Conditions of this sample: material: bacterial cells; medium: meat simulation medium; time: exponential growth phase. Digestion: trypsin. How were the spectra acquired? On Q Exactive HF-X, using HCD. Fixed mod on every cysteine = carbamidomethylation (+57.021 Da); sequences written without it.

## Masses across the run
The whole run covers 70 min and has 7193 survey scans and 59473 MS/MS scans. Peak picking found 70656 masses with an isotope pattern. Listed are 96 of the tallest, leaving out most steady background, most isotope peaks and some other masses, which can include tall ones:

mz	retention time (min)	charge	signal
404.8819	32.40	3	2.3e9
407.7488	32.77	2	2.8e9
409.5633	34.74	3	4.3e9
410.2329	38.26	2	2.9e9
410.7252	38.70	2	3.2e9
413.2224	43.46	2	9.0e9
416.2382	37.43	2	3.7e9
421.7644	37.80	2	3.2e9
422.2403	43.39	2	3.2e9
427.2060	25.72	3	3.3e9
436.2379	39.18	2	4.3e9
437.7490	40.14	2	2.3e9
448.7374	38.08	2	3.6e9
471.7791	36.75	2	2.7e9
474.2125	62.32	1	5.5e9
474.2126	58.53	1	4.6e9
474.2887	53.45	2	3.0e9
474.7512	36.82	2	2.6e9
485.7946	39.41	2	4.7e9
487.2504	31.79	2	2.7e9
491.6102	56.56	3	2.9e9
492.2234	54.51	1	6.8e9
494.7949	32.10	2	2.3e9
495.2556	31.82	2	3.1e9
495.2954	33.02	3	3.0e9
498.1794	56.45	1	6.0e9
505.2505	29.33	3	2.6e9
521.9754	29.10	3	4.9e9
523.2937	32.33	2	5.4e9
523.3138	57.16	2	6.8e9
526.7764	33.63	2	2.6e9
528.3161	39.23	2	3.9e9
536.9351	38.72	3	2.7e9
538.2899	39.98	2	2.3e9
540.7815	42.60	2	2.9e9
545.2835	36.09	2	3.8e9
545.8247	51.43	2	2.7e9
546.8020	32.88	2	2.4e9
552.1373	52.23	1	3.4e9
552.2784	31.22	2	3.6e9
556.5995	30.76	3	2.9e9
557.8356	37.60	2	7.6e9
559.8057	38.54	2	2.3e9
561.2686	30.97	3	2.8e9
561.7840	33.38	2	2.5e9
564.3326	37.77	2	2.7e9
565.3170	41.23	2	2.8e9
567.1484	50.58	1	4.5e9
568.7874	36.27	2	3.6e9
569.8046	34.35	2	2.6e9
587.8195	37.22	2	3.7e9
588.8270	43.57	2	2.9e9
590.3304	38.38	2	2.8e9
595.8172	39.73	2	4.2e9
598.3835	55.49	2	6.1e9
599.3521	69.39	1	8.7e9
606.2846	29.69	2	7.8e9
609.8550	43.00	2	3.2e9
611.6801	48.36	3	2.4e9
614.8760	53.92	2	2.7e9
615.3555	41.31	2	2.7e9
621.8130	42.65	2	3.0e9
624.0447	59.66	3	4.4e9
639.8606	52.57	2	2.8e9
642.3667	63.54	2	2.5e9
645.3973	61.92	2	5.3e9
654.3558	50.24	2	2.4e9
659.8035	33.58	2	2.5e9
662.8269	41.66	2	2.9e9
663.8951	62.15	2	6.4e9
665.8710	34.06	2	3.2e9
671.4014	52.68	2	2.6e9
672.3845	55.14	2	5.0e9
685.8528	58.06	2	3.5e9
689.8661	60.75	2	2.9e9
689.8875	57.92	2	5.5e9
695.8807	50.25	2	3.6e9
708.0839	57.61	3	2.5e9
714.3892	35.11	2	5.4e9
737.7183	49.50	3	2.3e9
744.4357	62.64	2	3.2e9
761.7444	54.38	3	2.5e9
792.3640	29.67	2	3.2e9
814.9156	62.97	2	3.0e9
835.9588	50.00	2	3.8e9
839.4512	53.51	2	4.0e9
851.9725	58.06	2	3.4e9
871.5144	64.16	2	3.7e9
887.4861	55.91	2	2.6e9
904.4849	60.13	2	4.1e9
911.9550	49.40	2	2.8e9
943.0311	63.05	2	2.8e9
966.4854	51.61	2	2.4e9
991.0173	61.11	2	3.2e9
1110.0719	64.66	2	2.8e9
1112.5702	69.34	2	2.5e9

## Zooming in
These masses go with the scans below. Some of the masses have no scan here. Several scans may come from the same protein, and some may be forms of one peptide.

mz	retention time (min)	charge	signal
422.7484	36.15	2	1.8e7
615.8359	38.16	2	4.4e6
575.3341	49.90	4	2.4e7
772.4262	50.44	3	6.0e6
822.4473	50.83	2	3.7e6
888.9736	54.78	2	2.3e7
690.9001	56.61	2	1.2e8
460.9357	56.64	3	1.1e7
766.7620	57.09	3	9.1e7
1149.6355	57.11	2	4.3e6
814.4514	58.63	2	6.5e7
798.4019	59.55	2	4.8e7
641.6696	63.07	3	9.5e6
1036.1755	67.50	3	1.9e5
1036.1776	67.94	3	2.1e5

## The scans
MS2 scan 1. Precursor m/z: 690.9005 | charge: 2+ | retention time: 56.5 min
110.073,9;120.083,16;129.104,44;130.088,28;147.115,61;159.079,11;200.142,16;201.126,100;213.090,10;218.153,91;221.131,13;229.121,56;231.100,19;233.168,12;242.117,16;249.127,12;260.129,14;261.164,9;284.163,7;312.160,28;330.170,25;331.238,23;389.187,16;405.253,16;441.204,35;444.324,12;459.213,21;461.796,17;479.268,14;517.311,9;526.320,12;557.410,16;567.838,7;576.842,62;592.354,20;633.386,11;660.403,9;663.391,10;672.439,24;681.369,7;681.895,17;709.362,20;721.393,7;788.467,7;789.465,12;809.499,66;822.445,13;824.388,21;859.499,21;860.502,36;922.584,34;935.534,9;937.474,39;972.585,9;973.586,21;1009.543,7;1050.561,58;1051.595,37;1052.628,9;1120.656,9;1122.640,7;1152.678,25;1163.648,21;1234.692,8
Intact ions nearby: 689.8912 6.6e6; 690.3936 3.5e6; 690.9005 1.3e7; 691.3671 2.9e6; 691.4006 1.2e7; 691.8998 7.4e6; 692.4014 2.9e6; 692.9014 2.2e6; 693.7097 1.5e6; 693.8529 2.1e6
ID: N(deam)LTELHDLLIAK
Certainty: 0.99
Protein: Glutamyl-tRNA(Gln) amidotransferase subunit A (gatA, A0A5F0MIG2)
Peak identities: imm(H) (110.07) | y1-H2O+ (129.10) | y1-NH3+ (130.09) | y1+ (147.12) | y2-H2O+ (200.14) | a2+ (201.13) | internal TE-H2O (213.09) | y2+ (218.15) | b2+ (229.12) | internal TE (231.10) | b3-H2O+ (312.16) | b3+ (330.17) | y3+ (331.24) | y7++ (405.25) | b4-H2O+ (441.20) | y4+ (444.32) | b4+ (459.21) | y8++ (461.80) | internal LHDL (479.27) | y9-H2O++ (517.31) | y9++ (526.32) | y5+ (557.41) | y10-H2O++ (567.84) | y10++ (576.84) | y11++ (633.39) | y6+ (672.44) | a6+ (681.37) | p-H2O++ (681.90) | b6+ (709.36) | y7+ (809.50) | b7+ (824.39) | y8+ (922.58) | b8+ (937.47) | b9+ (1050.56) | y10+ (1152.68) | b10+ (1163.65) | b11+ (1234.69)

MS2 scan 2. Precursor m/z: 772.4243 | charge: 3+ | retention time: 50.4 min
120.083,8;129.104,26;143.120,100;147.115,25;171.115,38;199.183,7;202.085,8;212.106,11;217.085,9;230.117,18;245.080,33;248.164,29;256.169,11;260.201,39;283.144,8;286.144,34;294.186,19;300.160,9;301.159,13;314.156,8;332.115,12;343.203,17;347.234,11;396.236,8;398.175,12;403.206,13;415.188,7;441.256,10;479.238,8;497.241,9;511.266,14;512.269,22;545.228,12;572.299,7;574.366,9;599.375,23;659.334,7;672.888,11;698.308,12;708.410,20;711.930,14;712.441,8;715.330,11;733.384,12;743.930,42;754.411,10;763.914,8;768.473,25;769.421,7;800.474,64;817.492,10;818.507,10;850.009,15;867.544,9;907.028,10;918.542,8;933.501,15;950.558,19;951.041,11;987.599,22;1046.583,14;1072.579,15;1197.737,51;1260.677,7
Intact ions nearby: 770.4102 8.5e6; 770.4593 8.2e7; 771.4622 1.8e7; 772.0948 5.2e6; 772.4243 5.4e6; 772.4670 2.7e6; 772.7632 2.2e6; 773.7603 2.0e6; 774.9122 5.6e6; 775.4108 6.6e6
ID: GIDESNVLAAM(ox)PIGIKDNIVTK at M+1
Certainty: 0.99
Protein: Glutamyl-tRNA(Gln) amidotransferase subunit A (gatA, A0A5F0MIG2)
Peak identities: y1-H2O+ (129.10) | a2+ (143.12) | y1+ (147.12) | b2+ (171.12) | internal SN (202.09) | internal ES (217.09) | internal DE (245.08) | y2+ (248.16) | internal LAA (256.17) | b3+ (286.14) | internal DES (332.12) | y3+ (347.23) | internal LAAM(ox) (403.21) | b4+ (415.19) | y5+ (574.37) | y11++ (599.38) | y12++ (672.89) | b7-NH3+ (698.31) | y13++ (708.41) | y14-CH4SO++ (711.93) | b7+ (715.33) | y14++ (743.93) | y15-CH4SO++ (768.47) | y15++ (800.47) | y7+ (817.49) | y16++ (850.01) | y17++ (907.03) | y9+ (987.60) | y20++ (1072.58) | y11+ (1197.74)

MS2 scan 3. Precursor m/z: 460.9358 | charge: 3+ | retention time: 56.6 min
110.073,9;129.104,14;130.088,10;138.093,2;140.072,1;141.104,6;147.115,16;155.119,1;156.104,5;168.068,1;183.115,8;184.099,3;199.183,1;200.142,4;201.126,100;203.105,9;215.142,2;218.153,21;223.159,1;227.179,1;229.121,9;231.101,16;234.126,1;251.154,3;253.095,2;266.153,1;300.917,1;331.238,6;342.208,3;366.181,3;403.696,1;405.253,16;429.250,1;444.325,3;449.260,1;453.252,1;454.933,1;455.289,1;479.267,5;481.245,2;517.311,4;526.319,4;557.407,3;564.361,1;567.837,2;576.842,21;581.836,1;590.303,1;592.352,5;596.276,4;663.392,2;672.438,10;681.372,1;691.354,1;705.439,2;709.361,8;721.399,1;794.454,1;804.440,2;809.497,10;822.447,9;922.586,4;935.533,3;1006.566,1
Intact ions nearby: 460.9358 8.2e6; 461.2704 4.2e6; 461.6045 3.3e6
Same neutral mass as scan 1, at another charge and at about the same time. Recurring here: scan 1's y4+, y5+, y6+, y7+, y7++, y8+, y9++ and y10++.
ID: N(deam)LTELHDLLIAK
Certainty: 0.98
Protein: Glutamyl-tRNA(Gln) amidotransferase subunit A (gatA, A0A5F0MIG2)
Peak identities: imm(H) (110.07) | y1-H2O+ (129.10) | y1-NH3+ (130.09) | y1+ (147.12) | internal LL-CO (199.18) | y2-H2O+ (200.14) | a2+ (201.13) | internal TE-CO (203.11) | internal LT (215.14) | y2+ (218.15) | internal LH-CO (223.16) | internal LL (227.18) | b2+ (229.12) | internal TE (231.10) | internal LH (251.15) | internal HD (253.10) | y3+ (331.24) | internal DLL (342.21) | internal LHD (366.18) | b7-H2O++ (403.70) | y7++ (405.25) | y4+ (444.33) | p-H2O+++ (454.93) | internal DLLI (455.29) | internal LHDL (479.27) | internal TELH (481.25) | y9-H2O++ (517.31) | y9++ (526.32) | y5+ (557.41) | y10-H2O++ (567.84) | y10++ (576.84) | y6+ (672.44) | b6-H2O+ (691.35) | b6+ (709.36) | y7+ (809.50) | y8+ (922.59)

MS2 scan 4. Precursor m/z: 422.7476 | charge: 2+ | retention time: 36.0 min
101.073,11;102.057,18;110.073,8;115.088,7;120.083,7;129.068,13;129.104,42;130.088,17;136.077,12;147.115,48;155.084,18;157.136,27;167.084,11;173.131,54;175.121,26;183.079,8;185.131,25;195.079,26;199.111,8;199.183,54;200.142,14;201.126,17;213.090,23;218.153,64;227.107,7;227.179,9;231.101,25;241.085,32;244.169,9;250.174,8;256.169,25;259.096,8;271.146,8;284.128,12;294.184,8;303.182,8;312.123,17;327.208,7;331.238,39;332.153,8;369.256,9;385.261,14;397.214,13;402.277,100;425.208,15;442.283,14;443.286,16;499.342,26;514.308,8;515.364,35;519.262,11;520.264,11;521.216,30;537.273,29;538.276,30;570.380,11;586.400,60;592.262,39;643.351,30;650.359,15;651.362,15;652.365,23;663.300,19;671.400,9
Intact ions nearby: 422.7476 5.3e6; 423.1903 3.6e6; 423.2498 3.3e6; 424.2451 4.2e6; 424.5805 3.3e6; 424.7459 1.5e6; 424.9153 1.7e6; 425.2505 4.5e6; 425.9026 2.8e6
ID: EEALALAK
Certainty: 0.99
Protein: Glutamyl-tRNA(Gln) amidotransferase subunit A (gatA, A0A5F0MIG2)
Peak identities: a1+ (102.06) | y1-H2O+ (129.10) | y1-NH3+ (130.09) | y1+ (147.12) | y2-H2O+ (200.14) | y2-NH3+ (201.13) | y2+ (218.15) | a2+ (231.10) | b2-H2O+ (241.09) | internal ALA (256.17) | b2+ (259.10) | b3-H2O+ (312.12) | y3+ (331.24) | internal ALAL (369.26) | y4+ (402.28) | b4-H2O+ (425.21) | y5+ (515.36) | y6+ (586.40)

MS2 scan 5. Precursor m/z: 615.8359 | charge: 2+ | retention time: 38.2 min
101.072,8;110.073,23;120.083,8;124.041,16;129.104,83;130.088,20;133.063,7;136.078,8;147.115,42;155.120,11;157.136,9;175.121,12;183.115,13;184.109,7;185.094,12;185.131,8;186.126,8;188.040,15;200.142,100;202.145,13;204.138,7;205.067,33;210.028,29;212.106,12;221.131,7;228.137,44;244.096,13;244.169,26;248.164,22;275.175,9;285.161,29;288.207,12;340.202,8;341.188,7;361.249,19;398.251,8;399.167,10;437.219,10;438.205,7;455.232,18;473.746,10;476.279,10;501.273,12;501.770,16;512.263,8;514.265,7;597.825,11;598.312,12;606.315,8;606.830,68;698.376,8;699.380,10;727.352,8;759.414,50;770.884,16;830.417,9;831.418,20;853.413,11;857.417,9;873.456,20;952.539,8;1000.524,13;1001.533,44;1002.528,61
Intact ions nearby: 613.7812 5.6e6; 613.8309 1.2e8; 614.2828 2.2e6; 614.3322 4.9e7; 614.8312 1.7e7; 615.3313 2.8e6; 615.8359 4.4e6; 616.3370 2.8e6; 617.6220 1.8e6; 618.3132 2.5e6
ID: QTKNPWDLTK
Certainty: 0.99
Protein: Glutamyl-tRNA(Gln) amidotransferase subunit A (gatA, A0A5F0MIG2)
Peak identities: a1+ (101.07) | y1-H2O+ (129.10) | y1-NH3+ (130.09) | y1+ (147.12) | b2-H2O+ (212.11) | y2+ (248.16) | b5++ (285.16) | b3-H2O+ (340.20) | b3-NH3+ (341.19) | y3+ (361.25) | b4-NH3+ (455.23) | y4+ (476.28) | p-H2O++ (606.83) | y6+ (759.41) | y7+ (873.46)

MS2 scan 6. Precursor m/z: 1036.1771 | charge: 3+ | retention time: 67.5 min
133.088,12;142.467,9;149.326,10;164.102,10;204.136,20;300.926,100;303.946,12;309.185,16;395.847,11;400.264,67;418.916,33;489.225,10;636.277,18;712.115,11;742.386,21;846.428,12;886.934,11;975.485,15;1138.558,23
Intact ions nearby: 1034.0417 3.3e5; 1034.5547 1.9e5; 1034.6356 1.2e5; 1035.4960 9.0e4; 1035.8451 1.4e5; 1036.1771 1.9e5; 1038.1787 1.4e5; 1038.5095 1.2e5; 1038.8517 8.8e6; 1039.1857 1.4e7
ID: MLEDFIPIYDATVMNNVYEADM(ox)IPVGK at M+2
Certainty: 0.55
Next best: something unlisted (confidence 0.45)
Protein: Glutamyl-tRNA(Gln) amidotransferase subunit A (gatA, A0A5F0MIG2), if the peptide is right
Peak identities: y2+ (204.14) | y4+ (400.26) | b5+ (636.28) | y9+ (975.49) | y10+ (1138.56)

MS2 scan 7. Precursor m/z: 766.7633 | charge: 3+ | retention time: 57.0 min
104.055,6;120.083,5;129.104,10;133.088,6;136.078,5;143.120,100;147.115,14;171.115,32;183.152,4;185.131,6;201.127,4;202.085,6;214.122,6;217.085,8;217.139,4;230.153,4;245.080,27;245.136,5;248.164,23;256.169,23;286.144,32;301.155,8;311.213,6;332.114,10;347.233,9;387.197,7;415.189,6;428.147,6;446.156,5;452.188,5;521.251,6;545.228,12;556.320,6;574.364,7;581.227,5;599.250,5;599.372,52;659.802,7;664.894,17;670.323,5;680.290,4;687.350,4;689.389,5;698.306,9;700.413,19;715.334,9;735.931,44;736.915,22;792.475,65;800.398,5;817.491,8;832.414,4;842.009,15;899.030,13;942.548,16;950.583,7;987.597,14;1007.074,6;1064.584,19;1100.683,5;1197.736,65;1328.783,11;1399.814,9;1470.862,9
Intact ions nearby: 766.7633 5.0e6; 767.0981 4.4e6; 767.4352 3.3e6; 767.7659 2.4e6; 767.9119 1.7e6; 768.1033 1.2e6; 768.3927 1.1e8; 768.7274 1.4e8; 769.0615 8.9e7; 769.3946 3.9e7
ID: GIDESNVLAAMPIGIKDNIVTK
Certainty: 0.99
Protein: Glutamyl-tRNA(Gln) amidotransferase subunit A (gatA, A0A5F0MIG2)
Peak identities: imm(M) (104.06) | y1-H2O+ (129.10) | a2+ (143.12) | y1+ (147.12) | b2+ (171.12) | internal LA (185.13) | internal VT (201.13) | internal SN (202.09) | internal NV (214.12) | internal ES (217.09) | y2-H2O+ (230.15) | internal DE (245.08) | y2+ (248.16) | internal LAA (256.17) | b3+ (286.14) | internal SNV (301.16) | internal DES (332.11) | y3+ (347.23) | b4+ (415.19) | internal DESN (446.16) | y5+ (574.36) | y11++ (599.37) | y12++ (664.89) | y6+ (689.39) | b7-NH3+ (698.31) | y13++ (700.41) | b7+ (715.33) | y14++ (735.93) | y15++ (792.48) | y7+ (817.49) | y16++ (842.01) | y17++ (899.03) | y18++ (942.55) | y9+ (987.60) | y19++ (1007.07) | y20++ (1064.58) | y10+ (1100.68) | y11+ (1197.74) | y12+ (1328.78) | y13+ (1399.81) | y14+ (1470.86)

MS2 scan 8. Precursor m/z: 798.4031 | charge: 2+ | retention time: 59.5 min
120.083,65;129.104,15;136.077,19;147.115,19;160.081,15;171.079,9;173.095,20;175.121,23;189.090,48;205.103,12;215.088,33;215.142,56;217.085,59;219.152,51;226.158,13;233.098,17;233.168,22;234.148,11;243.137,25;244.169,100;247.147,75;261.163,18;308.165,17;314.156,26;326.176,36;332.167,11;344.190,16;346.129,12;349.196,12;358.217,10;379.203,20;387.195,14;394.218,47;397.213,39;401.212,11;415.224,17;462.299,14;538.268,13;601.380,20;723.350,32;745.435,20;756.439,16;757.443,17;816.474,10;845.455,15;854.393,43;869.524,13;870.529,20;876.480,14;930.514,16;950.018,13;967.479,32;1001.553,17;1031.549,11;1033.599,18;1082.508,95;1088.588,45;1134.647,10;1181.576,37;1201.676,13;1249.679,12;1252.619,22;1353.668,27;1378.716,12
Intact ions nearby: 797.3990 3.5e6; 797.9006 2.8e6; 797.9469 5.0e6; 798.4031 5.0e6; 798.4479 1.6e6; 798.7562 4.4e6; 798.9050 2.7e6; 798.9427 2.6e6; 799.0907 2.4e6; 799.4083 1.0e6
ID: EITAVDLMNATFDR
Certainty: 0.99
Protein: Glutamyl-tRNA(Gln) amidotransferase subunit A (gatA, A0A5F0MIG2)
Peak identities: imm(F) (120.08) | y1+ (175.12) | a2+ (215.14) | b2+ (243.14) | b3-H2O+ (326.18) | b3+ (344.19) | internal TAVD (387.20) | b4-H2O+ (397.21) | b4+ (415.22) | y4+ (538.27) | y6+ (723.35) | y7+ (854.39) | y8+ (967.48) | y9+ (1082.51) | y10+ (1181.58) | y11+ (1252.62) | y12+ (1353.67)
Likely interfering peptide: FVFLSANAGSPFIPK, 2+, precursor 797.95. Ions: y1+ (147.12) | y2+ (244.17) | b2+ (247.15) | b3+ (394.22) | y5+ (601.38) | y7+ (745.44) | y8+ (816.47) | y9+ (930.51) | y10+ (1001.55) | y11+ (1088.59) | y12+ (1201.68)

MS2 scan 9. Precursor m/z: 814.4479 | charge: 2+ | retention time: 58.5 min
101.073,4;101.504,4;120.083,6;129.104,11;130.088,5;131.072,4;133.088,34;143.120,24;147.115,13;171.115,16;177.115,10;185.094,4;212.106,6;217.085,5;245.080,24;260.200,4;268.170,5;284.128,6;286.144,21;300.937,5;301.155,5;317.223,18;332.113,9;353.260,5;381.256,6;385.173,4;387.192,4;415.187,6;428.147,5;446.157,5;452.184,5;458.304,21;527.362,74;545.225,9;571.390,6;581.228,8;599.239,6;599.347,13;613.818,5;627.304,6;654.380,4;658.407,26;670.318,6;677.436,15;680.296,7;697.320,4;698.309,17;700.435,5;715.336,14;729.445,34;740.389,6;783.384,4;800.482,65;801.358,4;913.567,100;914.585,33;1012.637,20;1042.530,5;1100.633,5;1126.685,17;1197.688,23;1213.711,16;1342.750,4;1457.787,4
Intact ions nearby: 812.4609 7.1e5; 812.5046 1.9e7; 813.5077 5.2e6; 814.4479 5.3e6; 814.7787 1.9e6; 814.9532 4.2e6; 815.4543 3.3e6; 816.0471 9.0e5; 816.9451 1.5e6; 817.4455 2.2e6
Against scan 7, this peptide measures about 670.39 Da lighter. The peaks in common include scan 7's b2+, b3+, b4+, b7+ and y1+. Shifted by that mass: scan 7's y11+ to 527.36 (y5+ here), y12+ to 658.41 (y6+ here), y14+ to 800.48 (y8+ here).
ID: GIDESNVLAAMPIGIK
Certainty: 0.99
Protein: Glutamyl-tRNA(Gln) amidotransferase subunit A (gatA, A0A5F0MIG2)
Peak identities: y1-H2O+ (129.10) | y1-NH3+ (130.09) | a2+ (143.12) | y1+ (147.12) | b2+ (171.12) | internal ES (217.09) | internal DE (245.08) | y2+ (260.20) | internal PIG (268.17) | b3+ (286.14) | internal SNV (301.16) | y3+ (317.22) | internal DES (332.11) | internal PIGI (381.26) | a4+ (387.19) | b4+ (415.19) | internal DESN (446.16) | y5+ (527.36) | b6-NH3+ (599.24) | y6+ (658.41) | b7-H2O+ (697.32) | b7-NH3+ (698.31) | b7+ (715.34) | y7+ (729.45) | y8+ (800.48) | y9+ (913.57) | y10+ (1012.64) | y11+ (1126.69) | y12+ (1213.71) | y13+ (1342.75) | y14+ (1457.79)

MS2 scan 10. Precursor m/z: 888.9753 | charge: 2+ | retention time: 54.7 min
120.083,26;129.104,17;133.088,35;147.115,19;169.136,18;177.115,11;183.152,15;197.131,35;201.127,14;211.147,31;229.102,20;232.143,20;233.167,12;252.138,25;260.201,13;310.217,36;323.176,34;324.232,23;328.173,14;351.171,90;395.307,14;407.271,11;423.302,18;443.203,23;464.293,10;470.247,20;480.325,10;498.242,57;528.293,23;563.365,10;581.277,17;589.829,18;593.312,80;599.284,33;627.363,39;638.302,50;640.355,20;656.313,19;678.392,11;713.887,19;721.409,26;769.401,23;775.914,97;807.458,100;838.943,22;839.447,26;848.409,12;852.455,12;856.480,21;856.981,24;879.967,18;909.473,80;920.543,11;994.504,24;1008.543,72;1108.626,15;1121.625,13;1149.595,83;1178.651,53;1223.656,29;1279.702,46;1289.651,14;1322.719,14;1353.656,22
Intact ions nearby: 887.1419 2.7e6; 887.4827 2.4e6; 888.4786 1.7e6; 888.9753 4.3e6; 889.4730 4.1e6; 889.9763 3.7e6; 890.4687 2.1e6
ID: (pyro)-QPAAFTGIVGMKPTYGR
Certainty: 0.99
Protein: Glutamyl-tRNA(Gln) amidotransferase subunit A (gatA, A0A5F0MIG2)
Peak identities: imm(F) (120.08) | y2+ (232.14) | a3+ (252.14) | a4+ (323.18) | b4+ (351.17) | a5+ (470.25) | b5+ (498.24) | b6-H2O+ (581.28) | y11++ (589.83) | y5+ (593.31) | b7-H2O+ (638.30) | y12++ (640.36) | b7+ (656.31) | y13++ (713.89) | y6+ (721.41) | b8+ (769.40) | y15-H2O++ (775.91) | y7+ (852.46) | p-H2O++ (879.97) | y8+ (909.47) | y9+ (1008.54) | y10+ (1121.63) | y11+ (1178.65) | y12+ (1279.70)

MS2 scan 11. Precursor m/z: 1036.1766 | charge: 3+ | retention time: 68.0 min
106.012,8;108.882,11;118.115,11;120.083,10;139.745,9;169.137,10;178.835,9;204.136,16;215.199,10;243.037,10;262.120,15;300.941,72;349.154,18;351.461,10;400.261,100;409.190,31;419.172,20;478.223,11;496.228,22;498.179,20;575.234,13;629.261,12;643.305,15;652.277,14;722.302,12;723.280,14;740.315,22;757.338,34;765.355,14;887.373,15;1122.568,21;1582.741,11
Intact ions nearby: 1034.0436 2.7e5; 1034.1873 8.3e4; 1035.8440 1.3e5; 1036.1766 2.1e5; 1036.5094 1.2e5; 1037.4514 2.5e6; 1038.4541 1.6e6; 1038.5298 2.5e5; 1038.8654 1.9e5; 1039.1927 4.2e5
ID: M(ox)LEDFIPIYDATVMNNVYEADMIPVGK at M+2
Certainty: 0.55
Next best: something unlisted (confidence 0.45)
Protein: Glutamyl-tRNA(Gln) amidotransferase subunit A (gatA, A0A5F0MIG2), if the peptide is right
Peak identities: imm(F) (120.08) | y2+ (204.14) | y4+ (400.26) | b5+ (652.28) | b6+ (765.36) | y10+ (1122.57)

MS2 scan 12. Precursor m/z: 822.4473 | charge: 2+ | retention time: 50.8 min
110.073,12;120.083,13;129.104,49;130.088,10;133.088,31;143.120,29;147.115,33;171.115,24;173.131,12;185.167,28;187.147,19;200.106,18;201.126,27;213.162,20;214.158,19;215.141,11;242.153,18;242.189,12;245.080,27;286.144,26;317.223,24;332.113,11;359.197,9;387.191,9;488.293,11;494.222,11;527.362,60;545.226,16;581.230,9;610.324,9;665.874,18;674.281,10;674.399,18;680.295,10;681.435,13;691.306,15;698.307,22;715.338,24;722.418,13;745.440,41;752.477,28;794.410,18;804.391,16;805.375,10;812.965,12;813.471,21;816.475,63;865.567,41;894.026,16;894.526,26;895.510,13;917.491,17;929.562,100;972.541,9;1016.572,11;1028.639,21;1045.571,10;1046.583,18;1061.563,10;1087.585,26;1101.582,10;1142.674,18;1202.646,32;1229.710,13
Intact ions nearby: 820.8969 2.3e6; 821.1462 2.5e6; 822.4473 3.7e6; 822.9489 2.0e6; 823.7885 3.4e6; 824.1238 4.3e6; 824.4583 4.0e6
Against scan 9, the neutral mass is about 16.00 Da heavier. Recurring here: scan 9's b2+, b3+, b7+, y1+, y3+ and y5+. Moved by the same mass: scan 9's y6+ to 674.40, y7+ to 745.44, y8+ to 816.48, y9+ to 929.56, y10+ to 1028.64.
ID: GIDESNVLAAM(ox)PIGIK
Certainty: 0.99
Protein: Glutamyl-tRNA(Gln) amidotransferase subunit A (gatA, A0A5F0MIG2)
Peak identities: y1-H2O+ (129.10) | y1-NH3+ (130.09) | a2+ (143.12) | y1+ (147.12) | b2+ (171.12) | y2-H2O+ (242.19) | b3+ (286.14) | y3+ (317.22) | internal DES (332.11) | y5+ (527.36) | y6+ (674.40) | y7-CH4SO+ (681.44) | b7-NH3+ (698.31) | b7+ (715.34) | y7+ (745.44) | y8-CH4SO+ (752.48) | y8+ (816.48) | y9-CH4SO+ (865.57) | y9+ (929.56) | y10+ (1028.64) | y11+ (1142.67) | y12+ (1229.71)

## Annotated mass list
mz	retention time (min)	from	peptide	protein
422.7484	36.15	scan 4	EEALALAK	gatA
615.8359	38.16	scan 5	QTKNPWDLTK	gatA
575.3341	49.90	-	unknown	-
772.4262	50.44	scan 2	GIDESNVLAAM(ox)PIGIKDNIVTK at M+1	gatA
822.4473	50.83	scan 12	GIDESNVLAAM(ox)PIGIK	gatA
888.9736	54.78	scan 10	(pyro)-QPAAFTGIVGMKPTYGR	gatA
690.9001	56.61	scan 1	N(deam)LTELHDLLIAK	gatA
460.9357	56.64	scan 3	N(deam)LTELHDLLIAK	gatA
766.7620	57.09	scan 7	GIDESNVLAAMPIGIKDNIVTK	gatA
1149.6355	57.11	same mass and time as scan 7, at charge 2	GIDESNVLAAMPIGIKDNIVTK	gatA
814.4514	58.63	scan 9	GIDESNVLAAMPIGIK	gatA
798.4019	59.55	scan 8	EITAVDLMNATFDR	gatA
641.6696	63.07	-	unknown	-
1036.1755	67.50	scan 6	MLEDFIPIYDATVMNNVYEADM(ox)IPVGK at M+2 (uncertain)	gatA, if the peptide is right
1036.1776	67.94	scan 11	M(ox)LEDFIPIYDATVMNNVYEADMIPVGK at M+2 (uncertain)	gatA, if the peptide is right

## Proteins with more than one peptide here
- Scans 1, 2, 3, 4, 5, 7, 8, 9, 10 and 12: 7 peptides of Glutamyl-tRNA(Gln) amidotransferase subunit A (gatA, A0A5F0MIG2). These scans cover residues 7-32, 49-56, 62-83, 138-147 and 179-195 of its 483 residues. Scans 6 and 11 may belong here too.